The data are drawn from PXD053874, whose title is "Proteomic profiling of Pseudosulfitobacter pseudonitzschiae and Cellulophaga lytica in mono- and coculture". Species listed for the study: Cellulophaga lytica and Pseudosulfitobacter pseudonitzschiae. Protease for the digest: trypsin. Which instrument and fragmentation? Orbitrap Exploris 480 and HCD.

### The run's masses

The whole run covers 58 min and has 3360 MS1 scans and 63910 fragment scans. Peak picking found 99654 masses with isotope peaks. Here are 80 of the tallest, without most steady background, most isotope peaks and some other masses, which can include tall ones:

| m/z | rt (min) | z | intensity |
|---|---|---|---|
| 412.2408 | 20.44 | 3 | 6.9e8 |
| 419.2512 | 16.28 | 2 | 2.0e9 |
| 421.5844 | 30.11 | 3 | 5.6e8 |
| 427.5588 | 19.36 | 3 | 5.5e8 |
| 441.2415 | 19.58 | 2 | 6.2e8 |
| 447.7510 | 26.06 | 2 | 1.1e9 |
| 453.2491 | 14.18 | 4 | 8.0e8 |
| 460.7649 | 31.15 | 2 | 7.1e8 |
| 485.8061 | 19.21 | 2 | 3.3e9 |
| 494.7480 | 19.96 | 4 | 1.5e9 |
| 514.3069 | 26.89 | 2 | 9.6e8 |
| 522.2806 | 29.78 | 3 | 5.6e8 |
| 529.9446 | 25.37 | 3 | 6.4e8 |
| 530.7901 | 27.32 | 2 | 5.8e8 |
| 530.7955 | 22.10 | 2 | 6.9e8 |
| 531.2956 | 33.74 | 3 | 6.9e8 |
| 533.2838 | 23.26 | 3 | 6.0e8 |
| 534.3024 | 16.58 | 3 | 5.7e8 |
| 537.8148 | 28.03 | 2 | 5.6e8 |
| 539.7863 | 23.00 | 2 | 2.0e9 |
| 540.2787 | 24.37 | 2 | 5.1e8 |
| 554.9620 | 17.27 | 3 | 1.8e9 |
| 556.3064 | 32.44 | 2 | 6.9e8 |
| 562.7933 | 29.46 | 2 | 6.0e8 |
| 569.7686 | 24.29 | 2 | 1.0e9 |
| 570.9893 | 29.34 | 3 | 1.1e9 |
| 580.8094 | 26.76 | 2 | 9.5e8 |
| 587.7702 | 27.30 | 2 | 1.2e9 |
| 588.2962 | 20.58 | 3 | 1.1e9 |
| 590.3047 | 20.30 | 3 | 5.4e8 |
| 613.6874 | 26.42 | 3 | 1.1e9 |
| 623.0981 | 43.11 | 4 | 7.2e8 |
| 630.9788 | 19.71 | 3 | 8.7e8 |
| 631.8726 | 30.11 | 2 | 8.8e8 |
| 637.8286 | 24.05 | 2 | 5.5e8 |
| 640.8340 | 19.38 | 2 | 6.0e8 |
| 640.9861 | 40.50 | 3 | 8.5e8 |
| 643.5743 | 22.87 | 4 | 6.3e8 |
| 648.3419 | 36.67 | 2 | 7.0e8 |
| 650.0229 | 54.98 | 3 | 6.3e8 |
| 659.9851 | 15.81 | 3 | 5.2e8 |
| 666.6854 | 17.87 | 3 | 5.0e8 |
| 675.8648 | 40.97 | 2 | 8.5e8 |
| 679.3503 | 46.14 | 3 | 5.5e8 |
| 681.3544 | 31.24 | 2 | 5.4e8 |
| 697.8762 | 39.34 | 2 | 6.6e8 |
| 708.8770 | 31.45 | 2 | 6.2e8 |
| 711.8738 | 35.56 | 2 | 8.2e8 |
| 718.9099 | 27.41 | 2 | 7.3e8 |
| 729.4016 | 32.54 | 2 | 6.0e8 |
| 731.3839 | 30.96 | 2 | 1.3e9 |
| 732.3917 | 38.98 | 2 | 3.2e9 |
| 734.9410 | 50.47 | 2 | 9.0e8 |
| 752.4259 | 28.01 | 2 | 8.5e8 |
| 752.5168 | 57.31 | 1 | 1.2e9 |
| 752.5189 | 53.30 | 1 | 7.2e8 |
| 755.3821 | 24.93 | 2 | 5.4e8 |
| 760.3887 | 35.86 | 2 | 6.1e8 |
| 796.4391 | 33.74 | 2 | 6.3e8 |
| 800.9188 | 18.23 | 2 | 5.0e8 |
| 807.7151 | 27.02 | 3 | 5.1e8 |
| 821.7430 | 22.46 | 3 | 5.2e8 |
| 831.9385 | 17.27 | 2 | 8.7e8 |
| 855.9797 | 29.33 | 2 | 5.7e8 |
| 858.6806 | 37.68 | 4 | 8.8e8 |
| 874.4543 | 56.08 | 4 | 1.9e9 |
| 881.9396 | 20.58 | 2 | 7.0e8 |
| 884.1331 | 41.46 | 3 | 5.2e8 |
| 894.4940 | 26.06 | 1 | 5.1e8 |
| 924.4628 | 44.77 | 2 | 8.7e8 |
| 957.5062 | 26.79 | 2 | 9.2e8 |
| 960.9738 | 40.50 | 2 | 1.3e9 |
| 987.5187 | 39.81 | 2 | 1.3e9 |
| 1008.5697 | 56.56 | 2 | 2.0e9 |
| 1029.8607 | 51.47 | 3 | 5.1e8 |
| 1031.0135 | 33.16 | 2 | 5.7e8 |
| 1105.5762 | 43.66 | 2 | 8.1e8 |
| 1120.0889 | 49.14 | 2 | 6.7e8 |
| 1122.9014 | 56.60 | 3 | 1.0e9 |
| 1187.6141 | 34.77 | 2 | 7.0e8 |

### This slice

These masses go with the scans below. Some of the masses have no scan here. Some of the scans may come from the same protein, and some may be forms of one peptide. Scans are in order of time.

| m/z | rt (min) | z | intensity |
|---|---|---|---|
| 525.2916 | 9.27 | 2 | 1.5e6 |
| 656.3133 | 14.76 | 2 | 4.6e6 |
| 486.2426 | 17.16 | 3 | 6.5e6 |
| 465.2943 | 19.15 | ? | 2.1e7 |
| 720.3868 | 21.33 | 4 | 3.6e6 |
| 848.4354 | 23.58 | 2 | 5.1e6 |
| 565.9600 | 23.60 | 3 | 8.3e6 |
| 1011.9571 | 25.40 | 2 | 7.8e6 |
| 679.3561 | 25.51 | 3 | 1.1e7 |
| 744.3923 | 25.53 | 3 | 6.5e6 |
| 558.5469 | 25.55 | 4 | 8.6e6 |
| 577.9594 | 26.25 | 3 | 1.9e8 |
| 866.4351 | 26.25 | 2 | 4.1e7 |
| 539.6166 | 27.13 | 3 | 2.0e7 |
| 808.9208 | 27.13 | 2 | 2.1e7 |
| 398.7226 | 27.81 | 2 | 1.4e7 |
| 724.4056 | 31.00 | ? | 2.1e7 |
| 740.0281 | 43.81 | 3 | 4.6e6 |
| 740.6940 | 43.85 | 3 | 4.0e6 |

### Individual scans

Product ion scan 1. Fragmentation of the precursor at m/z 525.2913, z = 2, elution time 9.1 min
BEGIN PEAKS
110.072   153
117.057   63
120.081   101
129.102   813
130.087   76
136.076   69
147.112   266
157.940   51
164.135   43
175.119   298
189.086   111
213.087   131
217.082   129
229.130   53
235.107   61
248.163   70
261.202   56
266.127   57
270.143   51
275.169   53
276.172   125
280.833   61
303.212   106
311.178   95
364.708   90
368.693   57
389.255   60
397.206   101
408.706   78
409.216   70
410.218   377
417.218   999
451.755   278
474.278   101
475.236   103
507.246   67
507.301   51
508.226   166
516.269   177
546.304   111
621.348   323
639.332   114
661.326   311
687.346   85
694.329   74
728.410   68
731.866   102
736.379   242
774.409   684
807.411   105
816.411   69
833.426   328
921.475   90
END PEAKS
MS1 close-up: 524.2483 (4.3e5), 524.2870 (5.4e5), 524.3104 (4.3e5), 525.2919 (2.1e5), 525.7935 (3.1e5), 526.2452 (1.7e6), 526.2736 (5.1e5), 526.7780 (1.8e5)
Fragment matches: 774.409: y6+; 661.326: y5+; 175.119: y1+; 451.755: y7++; 276.172: b2+; 546.304: y4+; 303.212: y2+; 120.081: imm. F; 389.255: b3+
Proposed peptides:
#1 FKIDNEKR | 95%

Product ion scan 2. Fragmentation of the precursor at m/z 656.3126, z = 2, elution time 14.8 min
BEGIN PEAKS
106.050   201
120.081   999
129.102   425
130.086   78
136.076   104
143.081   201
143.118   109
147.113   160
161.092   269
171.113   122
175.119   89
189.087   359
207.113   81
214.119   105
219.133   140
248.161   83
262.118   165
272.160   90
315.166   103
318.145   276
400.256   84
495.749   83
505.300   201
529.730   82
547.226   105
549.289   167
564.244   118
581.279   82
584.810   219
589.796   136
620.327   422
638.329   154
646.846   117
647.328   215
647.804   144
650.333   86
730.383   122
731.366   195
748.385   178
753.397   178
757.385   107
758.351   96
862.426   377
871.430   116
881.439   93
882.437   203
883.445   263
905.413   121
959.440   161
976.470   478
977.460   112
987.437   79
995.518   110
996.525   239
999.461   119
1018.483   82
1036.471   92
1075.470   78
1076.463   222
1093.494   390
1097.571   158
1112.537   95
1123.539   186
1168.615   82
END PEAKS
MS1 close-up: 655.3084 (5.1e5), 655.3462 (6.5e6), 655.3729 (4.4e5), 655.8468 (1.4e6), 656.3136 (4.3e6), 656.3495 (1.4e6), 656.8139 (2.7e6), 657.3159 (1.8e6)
Fragment matches: 120.081: imm. F; 976.470: y9+; 620.327: y6+; 1093.494: b10+; 862.426: y8+; 189.087: b2+; 318.145: b3-H2O+; 161.092: a2+; 1076.463: b10-NH3+; 505.300: y5+; 106.050: y1+; 1123.539: y10+; 748.385: y7+; 262.118: internal FN; 959.440: y9-NH3+; 647.804: p-NH3++; 219.133: y2+; 171.113: internal GL; 564.244: b5+; 143.118: internal GL-CO; 1036.471: b9+; 272.160: internal TGL; 400.256: internal KTGL
Proposed peptides:
#1 TSFNNQDKTGLS | 99%

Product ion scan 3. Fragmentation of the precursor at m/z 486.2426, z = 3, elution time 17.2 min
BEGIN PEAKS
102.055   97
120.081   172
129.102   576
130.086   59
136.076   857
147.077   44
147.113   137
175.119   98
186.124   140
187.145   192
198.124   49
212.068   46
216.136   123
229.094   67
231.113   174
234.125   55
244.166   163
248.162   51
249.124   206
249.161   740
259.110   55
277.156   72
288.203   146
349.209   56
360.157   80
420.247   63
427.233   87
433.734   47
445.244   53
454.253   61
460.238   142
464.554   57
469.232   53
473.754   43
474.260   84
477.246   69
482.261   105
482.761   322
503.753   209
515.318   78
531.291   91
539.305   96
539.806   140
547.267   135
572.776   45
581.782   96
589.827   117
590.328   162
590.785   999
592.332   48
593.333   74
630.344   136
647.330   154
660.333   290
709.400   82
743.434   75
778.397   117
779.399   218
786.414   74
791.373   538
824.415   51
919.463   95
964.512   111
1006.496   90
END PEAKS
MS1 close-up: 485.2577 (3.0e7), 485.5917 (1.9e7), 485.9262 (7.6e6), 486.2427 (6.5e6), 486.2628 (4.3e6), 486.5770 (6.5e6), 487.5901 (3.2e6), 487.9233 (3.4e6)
Fragment matches: 590.785: y10++; 136.076: imm. Y; 249.161: a2+; 791.373: y6+; 660.333: y5+; 503.753: y8++; 647.330: y11++; 288.203: y2+; 460.238: y7++; 547.267: y9++; 216.136: internal SK; 175.119: y1+; 102.055: imm. E; 581.782: y10-H2O++; 919.463: y7+; 531.291: y4+; 1006.496: y8+; 277.156: b2+; 198.124: internal SK-H2O
Proposed peptides:
#1 YISSSKMENEIR | 99%

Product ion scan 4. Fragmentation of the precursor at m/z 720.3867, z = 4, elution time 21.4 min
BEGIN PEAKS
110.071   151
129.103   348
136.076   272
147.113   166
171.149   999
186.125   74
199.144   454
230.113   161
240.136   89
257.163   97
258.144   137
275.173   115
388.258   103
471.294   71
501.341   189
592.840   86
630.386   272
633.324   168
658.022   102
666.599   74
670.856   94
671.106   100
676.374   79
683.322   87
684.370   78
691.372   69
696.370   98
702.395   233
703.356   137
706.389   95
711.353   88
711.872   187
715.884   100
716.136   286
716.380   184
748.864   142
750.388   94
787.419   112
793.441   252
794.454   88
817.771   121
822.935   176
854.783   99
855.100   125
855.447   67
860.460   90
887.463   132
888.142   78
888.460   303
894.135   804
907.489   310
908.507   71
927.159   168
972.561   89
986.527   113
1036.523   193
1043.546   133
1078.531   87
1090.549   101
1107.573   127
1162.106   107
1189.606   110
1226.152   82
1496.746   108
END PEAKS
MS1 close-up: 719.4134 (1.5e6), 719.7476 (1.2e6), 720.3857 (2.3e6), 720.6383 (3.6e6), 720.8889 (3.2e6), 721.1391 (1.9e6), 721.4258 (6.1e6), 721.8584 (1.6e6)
Fragment matches: 171.149: a2+; 894.135: y22+++; 199.144: b2+; 129.103: y1-H2O+; 907.489: y7+; 716.136: p-NH3++++; 136.076: imm. Y; 630.386: y5+; 793.441: y6+; 1036.523: y8+; 501.341: y4+; 716.380: p-NH3++++ isotope; 927.159: y23+++; 147.113: y1+; 230.113: internal TQ; 748.864: y12++; 258.144: y2-NH3+; 1043.546: b18++; 1107.573: y9+; 817.771: y20+++; 275.173: y2+; 986.527: b17++; 1189.606: b20++; 1496.746: y12+; 1162.106: y19++; 388.258: y3+; 658.022: b17+++; 1090.549: y9-NH3+; 671.106: y22++++ isotope; 715.884: p-H2O++++; 257.163: y2-H2O+; 750.388: b19+++; 670.856: y22++++; 860.460: y21+++; 1226.152: y20++; 471.294: internal TQKI; 908.507: b8-H2O+
Proposed peptides:
#1 VVTQKIEQEKAKPEYAENYELLQK | 99%

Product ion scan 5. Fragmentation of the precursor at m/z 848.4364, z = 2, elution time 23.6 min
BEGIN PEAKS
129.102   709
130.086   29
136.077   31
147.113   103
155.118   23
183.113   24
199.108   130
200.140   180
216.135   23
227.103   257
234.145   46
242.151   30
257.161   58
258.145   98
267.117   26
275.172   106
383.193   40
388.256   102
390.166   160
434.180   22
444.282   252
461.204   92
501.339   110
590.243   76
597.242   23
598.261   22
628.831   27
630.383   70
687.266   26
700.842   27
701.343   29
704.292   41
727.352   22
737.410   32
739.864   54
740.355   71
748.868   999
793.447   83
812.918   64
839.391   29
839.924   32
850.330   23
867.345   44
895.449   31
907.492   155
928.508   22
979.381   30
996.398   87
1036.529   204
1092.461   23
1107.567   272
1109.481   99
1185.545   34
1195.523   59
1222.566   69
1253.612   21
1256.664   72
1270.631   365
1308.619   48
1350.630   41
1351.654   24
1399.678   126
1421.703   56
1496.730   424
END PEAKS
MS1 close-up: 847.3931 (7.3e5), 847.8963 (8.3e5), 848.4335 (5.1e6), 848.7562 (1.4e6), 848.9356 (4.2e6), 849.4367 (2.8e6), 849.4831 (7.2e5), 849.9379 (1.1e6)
Compared with scan 4, this peptide measures about 1182.66 Da lighter. The peaks in common include that scan's y4+, y5+, y6+, y7+, y8+, y9+, y12+ and y12++.
Fragment matches: 748.868: y12++; 129.102: y1-H2O+; 1496.730: y12+; 1270.631: y10+; 1107.567: y9+; 227.103: internal PE; 1036.529: y8+; 200.140: b2+; 390.166: internal PEY; 907.492: y7+; 199.108: internal PE-CO; 1399.678: y11+; 501.339: y4+; 275.172: y2+; 147.113: y1+; 388.256: y3+; 258.145: y2-NH3+; 461.204: internal PEYA; 793.447: y6+; 590.243: internal PEYAE; 740.355: y12-NH3++; 630.383: y5+; 812.918: y13++; 1195.523: b10+; 257.161: y2-H2O+; 1421.703: b12+; 739.864: y12-H2O++; 1308.619: b11+; 704.292: internal PEYAEN; 839.924: p-NH3++; 136.077: imm. Y; 242.151: internal LQ; 130.086: y1-NH3+; 183.113: b2-NH3+; 598.261: b10++; 1253.612: y10-NH3+
Proposed peptides:
#1 AKPEYAENYELLQK | 99%

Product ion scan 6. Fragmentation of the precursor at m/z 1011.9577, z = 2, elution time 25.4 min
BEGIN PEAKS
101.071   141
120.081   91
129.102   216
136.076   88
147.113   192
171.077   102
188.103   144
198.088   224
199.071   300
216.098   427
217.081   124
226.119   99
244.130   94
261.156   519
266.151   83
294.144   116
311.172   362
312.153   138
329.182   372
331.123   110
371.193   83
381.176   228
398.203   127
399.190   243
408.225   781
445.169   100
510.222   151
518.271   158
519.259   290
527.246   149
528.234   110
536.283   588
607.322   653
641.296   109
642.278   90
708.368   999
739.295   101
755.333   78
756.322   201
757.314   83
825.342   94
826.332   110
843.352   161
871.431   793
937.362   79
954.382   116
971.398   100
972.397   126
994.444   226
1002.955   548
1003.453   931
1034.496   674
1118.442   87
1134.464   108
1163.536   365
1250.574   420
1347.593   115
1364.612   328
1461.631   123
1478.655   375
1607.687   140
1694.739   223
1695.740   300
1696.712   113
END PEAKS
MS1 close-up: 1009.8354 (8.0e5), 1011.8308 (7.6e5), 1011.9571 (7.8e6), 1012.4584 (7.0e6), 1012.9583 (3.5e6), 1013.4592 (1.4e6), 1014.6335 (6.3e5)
Fragment matches: 708.368: y6+; 1003.453: p-H2O++ isotope; 871.431: y7+; 408.225: y3+; 1034.496: y8+; 607.322: y5+; 536.283: y4+; 1002.955: p-H2O++; 261.156: y2+; 216.098: b2+; 1250.574: y10+; 1478.655: y12+; 329.182: b3+; 1163.536: y9+; 311.172: b3-H2O+; 1364.612: y11+; 199.071: b2-NH3+; 1695.740: y14+ isotope; 519.259: y4-NH3+; 399.190: b4-NH3+; 198.088: b2-H2O+; 1694.739: y14+; 129.102: y1-H2O+; 756.322: b7-NH3+; 147.113: y1+; 843.352: b8-NH3+; 518.271: y4-H2O+; 527.246: b5-H2O+; 188.103: a2+; 101.071: a1+; 1607.687: y13+; 312.153: b3-NH3+; 398.203: b4-H2O+; 972.397: b9-NH3+; 217.081: internal SE; 1461.631: y12-NH3+; 1347.593: y11-NH3+; 331.123: internal SEN; 528.234: b5-NH3+; 1134.464: b10-H2O+; 971.398: b9-H2O+; 445.169: internal SENN; 244.130: y2-NH3+; 120.081: imm. F; 642.278: b6-NH3+; 136.076: imm. Y; 755.333: b7-H2O+
Proposed peptides:
#1 QSLSENNSEYYTAQFNK | 99%

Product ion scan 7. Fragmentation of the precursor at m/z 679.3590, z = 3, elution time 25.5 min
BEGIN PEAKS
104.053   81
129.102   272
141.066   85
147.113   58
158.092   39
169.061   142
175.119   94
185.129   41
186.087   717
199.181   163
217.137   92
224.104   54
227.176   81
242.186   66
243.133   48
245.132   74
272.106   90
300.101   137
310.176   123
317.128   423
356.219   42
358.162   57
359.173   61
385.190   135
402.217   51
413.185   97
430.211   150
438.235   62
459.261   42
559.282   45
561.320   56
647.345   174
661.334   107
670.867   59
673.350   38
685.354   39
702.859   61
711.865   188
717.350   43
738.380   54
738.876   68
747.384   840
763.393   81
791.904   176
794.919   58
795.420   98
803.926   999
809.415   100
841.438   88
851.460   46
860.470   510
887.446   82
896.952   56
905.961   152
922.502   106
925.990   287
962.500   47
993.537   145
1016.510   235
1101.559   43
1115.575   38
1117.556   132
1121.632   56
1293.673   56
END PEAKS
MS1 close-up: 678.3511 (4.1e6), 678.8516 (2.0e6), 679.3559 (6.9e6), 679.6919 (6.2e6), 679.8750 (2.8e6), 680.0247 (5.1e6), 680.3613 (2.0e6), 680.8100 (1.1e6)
Fragment matches: 803.926: y14++; 747.384: y13++; 186.087: b2+; 860.470: y15++; 317.128: b3+; 925.990: y16++; 129.102: y1-H2O+; 711.865: y12++; 647.345: y11++; 199.181: internal LI-CO; 430.211: b4+; 993.537: y8+; 169.061: b2-NH3+; 300.101: b3-NH3+; 310.176: y2+; 922.502: y7+; 809.415: y6+; 795.420: y14-NH3++; 413.185: b4-NH3+; 217.137: internal ML-CO; 227.176: internal LI; 104.053: imm. M; 245.132: internal ML; 738.876: y13-NH3++; 438.235: y3+; 702.859: y12-H2O++; 359.173: internal NML; 794.919: y14-H2O++; 147.113: y1+; 1121.632: y9+; 561.320: y9++; 1293.673: y11+; 738.380: y13-H2O++; 402.217: a4+; 243.133: internal LE; 851.460: y15-H2O++; 185.129: internal IA; 158.092: a2+; 673.350: p-H2O+++
Proposed peptides:
#1 ANMLIAEGDKALENKQYK | 99%

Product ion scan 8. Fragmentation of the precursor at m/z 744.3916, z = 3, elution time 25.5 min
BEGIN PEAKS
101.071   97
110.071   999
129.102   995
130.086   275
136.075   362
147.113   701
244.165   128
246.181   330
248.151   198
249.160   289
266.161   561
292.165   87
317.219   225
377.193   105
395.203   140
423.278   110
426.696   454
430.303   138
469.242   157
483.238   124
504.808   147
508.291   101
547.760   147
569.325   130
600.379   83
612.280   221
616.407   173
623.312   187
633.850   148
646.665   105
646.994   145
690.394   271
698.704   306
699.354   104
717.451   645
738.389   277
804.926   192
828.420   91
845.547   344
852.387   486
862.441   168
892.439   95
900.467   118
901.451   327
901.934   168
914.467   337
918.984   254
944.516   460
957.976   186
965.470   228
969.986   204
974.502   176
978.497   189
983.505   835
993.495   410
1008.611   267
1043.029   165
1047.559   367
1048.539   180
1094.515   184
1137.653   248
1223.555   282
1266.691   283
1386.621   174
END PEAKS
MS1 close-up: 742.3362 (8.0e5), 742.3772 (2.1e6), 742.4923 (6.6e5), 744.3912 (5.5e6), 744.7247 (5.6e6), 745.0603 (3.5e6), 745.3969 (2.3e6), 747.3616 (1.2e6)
Fragment matches: 110.071: imm. H; 129.102: y1-H2O+; 983.505: y17++; 147.113: y1+; 717.451: y7+; 266.161: b2+; 852.387: b7+; 426.696: b7++; 993.495: b17++; 1047.559: y18++; 136.075: imm. Y; 845.547: y8+; 246.181: y2+; 698.704: y18+++; 1266.691: y11+; 1223.555: b10+; 738.389: p-H2O+++; 130.086: y1-NH3+; 690.394: y12++; 1008.611: y9+; 918.984: y16++; 1137.653: y10+; 965.470: b8+; 317.219: y3+; 612.280: b10++; 248.151: b2-H2O+; 804.926: y14++; 623.312: b5+; 957.976: b16++; 1094.515: b9+; 974.502: y17-H2O++; 1386.621: b11+; 616.407: y6+; 862.441: y15++; 1043.029: b18++; 633.850: y11++; 547.760: b9++; 504.808: y9++; 395.203: b3+; 430.303: y4+; 569.325: y10++; 483.238: b8++; 423.278: y8++; 377.193: b3-H2O+; 508.291: b4+; 292.165: internal YK
Proposed peptides:
#1 HKELDNDIEEYKTSVLAVK | 99%

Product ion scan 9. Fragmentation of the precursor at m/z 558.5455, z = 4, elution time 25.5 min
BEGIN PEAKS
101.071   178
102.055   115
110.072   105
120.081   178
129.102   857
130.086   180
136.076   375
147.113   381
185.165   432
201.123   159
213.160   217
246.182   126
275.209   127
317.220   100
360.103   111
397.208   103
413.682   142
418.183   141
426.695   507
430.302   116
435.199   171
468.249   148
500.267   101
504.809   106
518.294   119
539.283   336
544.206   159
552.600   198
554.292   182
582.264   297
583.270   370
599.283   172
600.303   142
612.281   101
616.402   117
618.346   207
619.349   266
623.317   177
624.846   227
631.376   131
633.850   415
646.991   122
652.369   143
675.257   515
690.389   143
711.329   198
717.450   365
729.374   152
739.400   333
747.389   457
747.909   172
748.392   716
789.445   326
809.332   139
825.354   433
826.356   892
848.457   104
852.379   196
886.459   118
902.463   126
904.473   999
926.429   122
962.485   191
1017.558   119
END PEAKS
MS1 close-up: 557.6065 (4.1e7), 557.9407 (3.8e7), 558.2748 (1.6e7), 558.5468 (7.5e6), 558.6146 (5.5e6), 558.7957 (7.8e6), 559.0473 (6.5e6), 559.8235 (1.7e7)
The same neutral mass as scan 8, in a different charge state and at about the same time. Shared peaks include scan 8's y2+, y3+, y4+, y6+, y7+, y9++, y11++ and y12++.
Fragment matches: 129.102: y1-H2O+; 426.695: b7++; 633.850: y11++; 147.113: y1+; 136.076: imm. Y; 717.450: y7+; 739.400: y13-NH3++; 624.846: y11-H2O++; 852.379: b7+; 554.292: p-NH3++++; 130.086: y1-NH3+; 623.317: b5+; 747.909: y13++; 690.389: y12++; 418.183: b7-NH3++; 246.182: y2+; 616.402: y6+; 430.302: y4+; 102.055: imm. E; 504.809: y9++; 110.072: imm. H; 612.281: b10++; 317.220: y3+
Proposed peptides:
#1 HKELDNDIEEYKTSVLAVK | 99%
Likely co-fragmented peptide: DRYFQDVEDDIKK (3+), giving 275.209: y2+; 435.199: b3+; 582.264: b4+; 618.346: y5+; 747.389: y6+; 825.354: b6+

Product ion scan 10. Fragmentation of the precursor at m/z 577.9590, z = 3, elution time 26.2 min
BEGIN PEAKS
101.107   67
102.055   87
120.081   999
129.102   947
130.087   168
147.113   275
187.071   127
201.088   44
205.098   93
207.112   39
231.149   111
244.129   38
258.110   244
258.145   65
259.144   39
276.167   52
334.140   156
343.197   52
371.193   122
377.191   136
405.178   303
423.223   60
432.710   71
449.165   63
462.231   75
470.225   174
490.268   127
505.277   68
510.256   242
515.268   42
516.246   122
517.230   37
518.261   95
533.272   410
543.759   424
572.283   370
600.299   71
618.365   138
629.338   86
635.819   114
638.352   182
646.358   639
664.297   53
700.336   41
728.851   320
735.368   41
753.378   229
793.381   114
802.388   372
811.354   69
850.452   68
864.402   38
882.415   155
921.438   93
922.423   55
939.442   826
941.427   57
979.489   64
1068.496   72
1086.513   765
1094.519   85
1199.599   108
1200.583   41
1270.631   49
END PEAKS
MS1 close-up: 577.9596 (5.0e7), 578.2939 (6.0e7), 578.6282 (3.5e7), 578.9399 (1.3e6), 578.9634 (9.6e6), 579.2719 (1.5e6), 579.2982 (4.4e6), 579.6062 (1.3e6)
Fragment matches: 120.081: imm. F; 129.102: y1-H2O+; 939.442: y8+; 1086.513: y9+; 646.358: b6+; 543.759: y9++; 533.272: b5+; 802.388: y14++; 572.283: p-NH3+++; 728.851: b13++; 405.178: internal FGEA; 147.113: y1+; 258.110: internal GEA; 510.256: y4+; 753.378: y6+; 638.352: y5+; 470.225: y8++; 130.087: y1-NH3+; 334.140: internal FGE; 882.415: y7+; 618.365: a6+; 377.191: y6++; 187.071: internal GE; 371.193: internal GEAI; 516.246: b5-NH3+; 793.381: b14++; 635.819: y11++; 1199.599: y10+; 921.438: y8-H2O+; 205.098: internal FG; 102.055: imm. E; 629.338: b6-NH3+; 1094.519: b10+; 462.231: b4+; 1068.496: y9-H2O+; 432.710: y7-H2O++; 600.299: y10++; 505.277: a5+; 850.452: b8+; 101.107: a1+; 258.145: y2-H2O+; 979.489: b9+; 449.165: internal FGED; 423.223: y3+; 922.423: y8-NH3+; 276.167: b2+; 1270.631: y11+; 201.088: internal EA; 515.268: b5-H2O+; 700.336: y12++; 735.368: y6-H2O+; 259.144: b2-NH3+; 864.402: y7-H2O+; 244.129: internal DK
Proposed peptides:
#1 KFGEAIFGEDKSFEK | 99%

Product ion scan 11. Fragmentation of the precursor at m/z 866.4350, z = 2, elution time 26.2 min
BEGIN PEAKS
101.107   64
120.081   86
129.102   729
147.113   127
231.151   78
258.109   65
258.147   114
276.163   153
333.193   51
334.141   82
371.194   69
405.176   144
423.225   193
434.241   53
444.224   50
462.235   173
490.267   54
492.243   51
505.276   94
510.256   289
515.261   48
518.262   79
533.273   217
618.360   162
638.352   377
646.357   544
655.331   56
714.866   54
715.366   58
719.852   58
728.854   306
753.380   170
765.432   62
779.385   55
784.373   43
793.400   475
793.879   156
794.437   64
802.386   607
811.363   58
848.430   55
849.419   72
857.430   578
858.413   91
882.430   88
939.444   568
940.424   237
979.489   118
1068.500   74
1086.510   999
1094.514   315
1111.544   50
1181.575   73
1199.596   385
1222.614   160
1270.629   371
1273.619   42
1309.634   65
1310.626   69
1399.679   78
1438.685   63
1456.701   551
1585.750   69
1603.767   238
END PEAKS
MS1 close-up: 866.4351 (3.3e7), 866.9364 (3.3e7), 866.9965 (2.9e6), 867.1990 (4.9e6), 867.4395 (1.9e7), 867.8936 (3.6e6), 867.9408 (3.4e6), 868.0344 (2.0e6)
The same neutral mass as scan 10, at another charge and at about the same time. Recurring here: scan 10's y5+, y6+, y7+, y8+, y9+, y10+, y11+ and y14++.
Fragment matches: 1086.510: y9+; 129.102: y1-H2O+; 802.386: y14++; 857.430: p-H2O++; 939.444: y8+; 1456.701: b13+; 646.357: b6+; 1199.596: y10+; 638.352: y5+; 1270.629: y11+; 1094.514: b10+; 728.854: b13++; 510.256: y4+; 1603.767: y14+; 533.273: b5+; 423.225: y3+; 462.235: b4+; 753.380: y6+; 618.360: a6+; 1222.614: b11+; 793.879: y14-NH3++; 405.176: internal FGEA; 147.113: y1+; 979.489: b9+; 258.147: y2-H2O+; 505.276: a5+; 882.430: y7+; 120.081: imm. F; 334.141: internal FGE; 1399.679: y12+; 1068.500: y9-H2O+; 1181.575: y10-H2O+; 1310.626: b12+ isotope; 1585.750: b14+; 371.194: internal GEAI; 1309.634: b12+; 258.109: internal GEA; 101.107: a1+; 719.852: b13-H2O++; 655.331: b12++; 434.241: a4+; 333.193: b3+; 492.243: y4-H2O+; 444.224: b4-H2O+; 515.261: b5-H2O+; 784.373: b14-H2O++
Proposed peptides:
#1 KFGEAIFGEDKSFEK | 99%

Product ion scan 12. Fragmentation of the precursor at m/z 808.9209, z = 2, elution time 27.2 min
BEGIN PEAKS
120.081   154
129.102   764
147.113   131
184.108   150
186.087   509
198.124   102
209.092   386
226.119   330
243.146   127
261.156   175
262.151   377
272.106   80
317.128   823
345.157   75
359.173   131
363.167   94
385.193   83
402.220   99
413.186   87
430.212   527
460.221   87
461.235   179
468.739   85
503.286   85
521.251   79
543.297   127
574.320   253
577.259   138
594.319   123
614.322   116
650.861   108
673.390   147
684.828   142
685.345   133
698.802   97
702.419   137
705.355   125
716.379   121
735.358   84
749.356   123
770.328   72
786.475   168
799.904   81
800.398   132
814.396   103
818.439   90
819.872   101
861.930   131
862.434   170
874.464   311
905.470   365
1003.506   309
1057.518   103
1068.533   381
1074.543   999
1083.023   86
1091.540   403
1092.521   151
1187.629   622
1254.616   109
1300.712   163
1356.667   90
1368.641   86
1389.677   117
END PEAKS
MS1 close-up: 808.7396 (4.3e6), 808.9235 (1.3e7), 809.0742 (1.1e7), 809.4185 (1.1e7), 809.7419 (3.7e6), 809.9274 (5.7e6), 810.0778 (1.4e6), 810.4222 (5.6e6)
Against scan 7, the neutral mass is about 419.23 Da lighter. Recurring here: that scan's b2+, b3+, b4+ and y1+. Shifted by that mass, divided by the ion's charge: that scan's y7+ to 503.286 (y4+ here), y8+ to 574.320 (y5+ here), y9+ to 702.419 (y6+ here), y11+ to 874.464 (y8+ here), y14++ to 594.319 (y11++ here).
Fragment matches: 1074.543: y10+; 317.128: b3+; 129.102: y1-H2O+; 1187.629: y11+; 430.212: b4+; 186.087: b2+; 874.464: y8+; 1003.506: y9+; 574.320: y5+; 261.156: y2+; 1300.712: y12+; 702.419: y6+; 800.398: b8+; 147.113: y1+; 359.173: internal NML; 243.146: y2-H2O+; 543.297: b5+; 594.319: y11++; 716.379: y13++; 650.861: y12++; 1057.518: y10-NH3+; 402.220: a4+; 413.186: b4-NH3+; 503.286: y4+
Proposed peptides:
#1 ANMLIAEGDKALENK | 99%
Likely co-fragmented peptide: FTNWYSLKAEDSR (2+), giving 262.151: y2+; 363.167: b3+; 577.259: y5+; 705.355: y6+; 818.439: y7+; 905.470: y8+; 1068.533: y9+; 1254.616: y10+

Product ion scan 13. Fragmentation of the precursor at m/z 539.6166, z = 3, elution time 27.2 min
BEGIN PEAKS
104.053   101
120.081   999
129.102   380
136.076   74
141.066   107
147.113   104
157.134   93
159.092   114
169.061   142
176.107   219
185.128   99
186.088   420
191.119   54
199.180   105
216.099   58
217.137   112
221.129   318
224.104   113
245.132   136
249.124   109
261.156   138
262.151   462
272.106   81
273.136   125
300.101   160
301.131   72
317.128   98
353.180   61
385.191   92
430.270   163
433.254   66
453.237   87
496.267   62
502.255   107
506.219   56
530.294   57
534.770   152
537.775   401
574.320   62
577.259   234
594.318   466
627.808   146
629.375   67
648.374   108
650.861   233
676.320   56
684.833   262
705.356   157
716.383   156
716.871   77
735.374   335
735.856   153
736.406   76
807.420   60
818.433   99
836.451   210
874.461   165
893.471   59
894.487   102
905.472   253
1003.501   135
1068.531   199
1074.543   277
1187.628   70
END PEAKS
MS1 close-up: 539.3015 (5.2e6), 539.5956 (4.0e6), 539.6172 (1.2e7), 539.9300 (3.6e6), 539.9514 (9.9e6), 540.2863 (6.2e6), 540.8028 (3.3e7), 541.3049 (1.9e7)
The same neutral mass as scan 12, in a different charge state and at about the same time. Recurring here: scan 12's y5+, y8+, y9+, y10+, y11+, y11++, y12++ and y13++.
Fragment matches: 594.318: y11++; 186.088: b2+; 537.775: y10++; 129.102: y1-H2O+; 1074.543: y10+; 650.861: y12++; 874.461: y8+; 300.101: b3-NH3+; 716.383: y13++; 169.061: b2-NH3+; 261.156: y2+; 1003.501: y9+; 502.255: y9++; 147.113: y1+; 104.053: imm. M; 317.128: b3+; 1187.628: y11+; 574.320: y5+
Proposed peptides:
#1 ANMLIAEGDKALENK | 99%
Likely co-fragmented peptide: FTNWYSLKAEDSR (3+), giving 249.124: b2+; 262.151: y2+; 506.219: y4+; 577.259: y5+; 705.356: y6+; 818.433: y7+; 905.472: y8+; 1068.531: y9+

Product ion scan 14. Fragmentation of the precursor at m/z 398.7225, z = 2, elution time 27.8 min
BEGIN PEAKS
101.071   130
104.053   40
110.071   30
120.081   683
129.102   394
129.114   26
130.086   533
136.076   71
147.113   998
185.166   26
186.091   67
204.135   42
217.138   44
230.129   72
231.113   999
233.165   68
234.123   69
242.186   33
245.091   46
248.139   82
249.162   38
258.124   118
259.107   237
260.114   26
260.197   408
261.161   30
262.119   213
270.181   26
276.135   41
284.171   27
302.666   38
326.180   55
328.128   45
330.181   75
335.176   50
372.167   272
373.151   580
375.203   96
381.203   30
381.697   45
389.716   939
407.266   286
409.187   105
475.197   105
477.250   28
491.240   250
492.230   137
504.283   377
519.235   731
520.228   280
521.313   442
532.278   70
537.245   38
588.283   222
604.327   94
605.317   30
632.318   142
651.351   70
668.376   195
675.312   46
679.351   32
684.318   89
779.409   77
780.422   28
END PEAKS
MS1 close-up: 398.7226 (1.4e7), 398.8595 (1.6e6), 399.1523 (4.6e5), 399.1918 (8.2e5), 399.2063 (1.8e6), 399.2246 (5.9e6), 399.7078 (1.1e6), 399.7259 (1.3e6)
Fragment matches: no ion series assigned
Proposed peptides: no confident match

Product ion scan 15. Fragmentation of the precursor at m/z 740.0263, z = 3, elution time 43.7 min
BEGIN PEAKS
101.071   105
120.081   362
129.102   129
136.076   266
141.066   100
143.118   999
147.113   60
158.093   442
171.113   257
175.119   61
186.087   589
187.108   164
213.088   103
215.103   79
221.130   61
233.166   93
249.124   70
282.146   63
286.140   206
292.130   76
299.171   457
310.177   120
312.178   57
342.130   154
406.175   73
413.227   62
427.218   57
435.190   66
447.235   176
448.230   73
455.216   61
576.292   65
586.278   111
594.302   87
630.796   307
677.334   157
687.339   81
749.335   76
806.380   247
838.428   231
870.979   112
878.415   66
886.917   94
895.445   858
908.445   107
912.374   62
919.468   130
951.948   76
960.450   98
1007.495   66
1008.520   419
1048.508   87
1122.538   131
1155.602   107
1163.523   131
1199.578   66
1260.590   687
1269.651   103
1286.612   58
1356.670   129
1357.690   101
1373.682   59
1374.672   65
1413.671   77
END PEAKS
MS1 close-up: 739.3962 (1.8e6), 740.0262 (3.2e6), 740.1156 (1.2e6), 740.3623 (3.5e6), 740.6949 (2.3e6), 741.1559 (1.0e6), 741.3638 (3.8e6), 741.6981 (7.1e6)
Fragment matches: 895.445: y7+; 186.087: b2+; 299.171: b3+; 158.093: a2+; 1008.520: y8+; 120.081: imm. F; 136.076: imm. Y; 838.428: y6+; 447.235: y3+; 129.102: y1-H2O+; 1356.670: y11+; 310.177: y2+; 1155.602: y9+; 1269.651: y10+; 960.450: y16++; 886.917: y15++; 594.302: y4+; 951.948: y16-NH3++; 448.230: y7++; 249.124: internal FT; 878.415: y7-NH3+; 435.190: internal FTAD; 282.146: b3-NH3+; 221.130: internal FT-CO; 147.113: y1+
Proposed peptides:
#1 NAIFTADESNFIGPFFHYK | 99%
Likely co-fragmented peptide: GIDVDDITHVINYQLPDEIETYTHR (4+), giving 171.113: b2+; 175.119: y1+; 286.140: b3+; 312.178: y2+; 413.227: y3+; 576.292: y4+; 677.334: y5+; 806.380: y6+; 919.468: y7+; 1048.508: y8+; 1260.590: y10+

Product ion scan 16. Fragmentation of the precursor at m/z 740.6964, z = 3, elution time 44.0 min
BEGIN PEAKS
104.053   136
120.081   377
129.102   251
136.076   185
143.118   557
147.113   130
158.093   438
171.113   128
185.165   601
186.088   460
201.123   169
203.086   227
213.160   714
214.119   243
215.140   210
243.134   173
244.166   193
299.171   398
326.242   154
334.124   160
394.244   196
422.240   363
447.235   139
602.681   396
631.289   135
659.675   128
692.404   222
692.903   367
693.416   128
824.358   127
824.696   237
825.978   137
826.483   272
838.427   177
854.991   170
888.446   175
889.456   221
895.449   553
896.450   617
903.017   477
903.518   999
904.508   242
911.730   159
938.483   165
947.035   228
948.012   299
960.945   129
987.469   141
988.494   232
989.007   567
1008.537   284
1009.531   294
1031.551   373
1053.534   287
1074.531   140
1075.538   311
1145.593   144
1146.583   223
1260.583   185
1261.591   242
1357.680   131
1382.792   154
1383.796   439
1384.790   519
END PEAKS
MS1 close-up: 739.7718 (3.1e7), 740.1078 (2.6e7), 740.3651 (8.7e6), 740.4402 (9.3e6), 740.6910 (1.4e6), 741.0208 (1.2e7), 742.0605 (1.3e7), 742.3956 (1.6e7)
Fragment matches: 896.450: y7+ isotope; 895.449: y7+; 186.088: b2+; 158.093: a2+; 299.171: b3+; 120.081: imm. F; 1008.537: y8+; 129.102: y1-H2O+; 136.076: imm. Y; 838.427: y6+; 447.235: y3+; 147.113: y1+
Proposed peptides:
#1 NAIFTADESNFIGPFFHYK via the M+2 peak | 80%
#2 NAIFTADESN[Deamidated]FIGPFFHYK via the M+1 peak | 5%

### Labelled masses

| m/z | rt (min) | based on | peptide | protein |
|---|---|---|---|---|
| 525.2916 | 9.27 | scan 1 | FKIDNEKR | Heat shock protein 70 (F0REX0) |
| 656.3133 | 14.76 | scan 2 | TSFNNQDKTGLS | Heat shock protein 70 (F0REX0) |
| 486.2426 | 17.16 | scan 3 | YISSSKMENEIR | Heat shock protein 70 (F0REX0) |
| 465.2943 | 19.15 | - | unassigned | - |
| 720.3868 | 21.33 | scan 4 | VVTQKIEQEKAKPEYAENYELLQK | Heat shock protein 70 (F0REX0) |
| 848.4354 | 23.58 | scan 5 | AKPEYAENYELLQK | Heat shock protein 70 (F0REX0) |
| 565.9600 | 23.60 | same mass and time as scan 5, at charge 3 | AKPEYAENYELLQK | Heat shock protein 70 (F0REX0) |
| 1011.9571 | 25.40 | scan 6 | QSLSENNSEYYTAQFNK | Heat shock protein 70 (F0REX0) |
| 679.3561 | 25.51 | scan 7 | ANMLIAEGDKALENKQYK | Heat shock protein 70 (F0REX0) |
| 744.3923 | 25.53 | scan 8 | HKELDNDIEEYKTSVLAVK | Heat shock protein 70 (F0REX0) |
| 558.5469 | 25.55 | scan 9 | HKELDNDIEEYKTSVLAVK | Heat shock protein 70 (F0REX0) |
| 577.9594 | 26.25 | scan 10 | KFGEAIFGEDKSFEK | rpsD |
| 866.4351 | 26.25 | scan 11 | KFGEAIFGEDKSFEK | rpsD |
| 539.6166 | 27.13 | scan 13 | ANMLIAEGDKALENK | Heat shock protein 70 (F0REX0) |
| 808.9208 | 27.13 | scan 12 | ANMLIAEGDKALENK | Heat shock protein 70 (F0REX0) |
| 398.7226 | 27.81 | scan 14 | unassigned | - |
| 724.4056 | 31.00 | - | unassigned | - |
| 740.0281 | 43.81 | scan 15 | NAIFTADESNFIGPFFHYK | Heat shock protein 70 (F0REX0) |
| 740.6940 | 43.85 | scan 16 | NAIFTADESNFIGPFFHYK via the M+2 peak (uncertain) | Heat shock protein 70 (F0REX0) |

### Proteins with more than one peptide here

- Scans 1, 2, 3, 4, 5, 6, 7, 8, 9, 12, 13, 15 and 16: 10 peptides of Heat shock protein 70 (Celly_2124, F0REX0). These scans cover residues 608-643, 671-678, 690-725, 754-772, 783-800 and 820-831 of its 831 residues.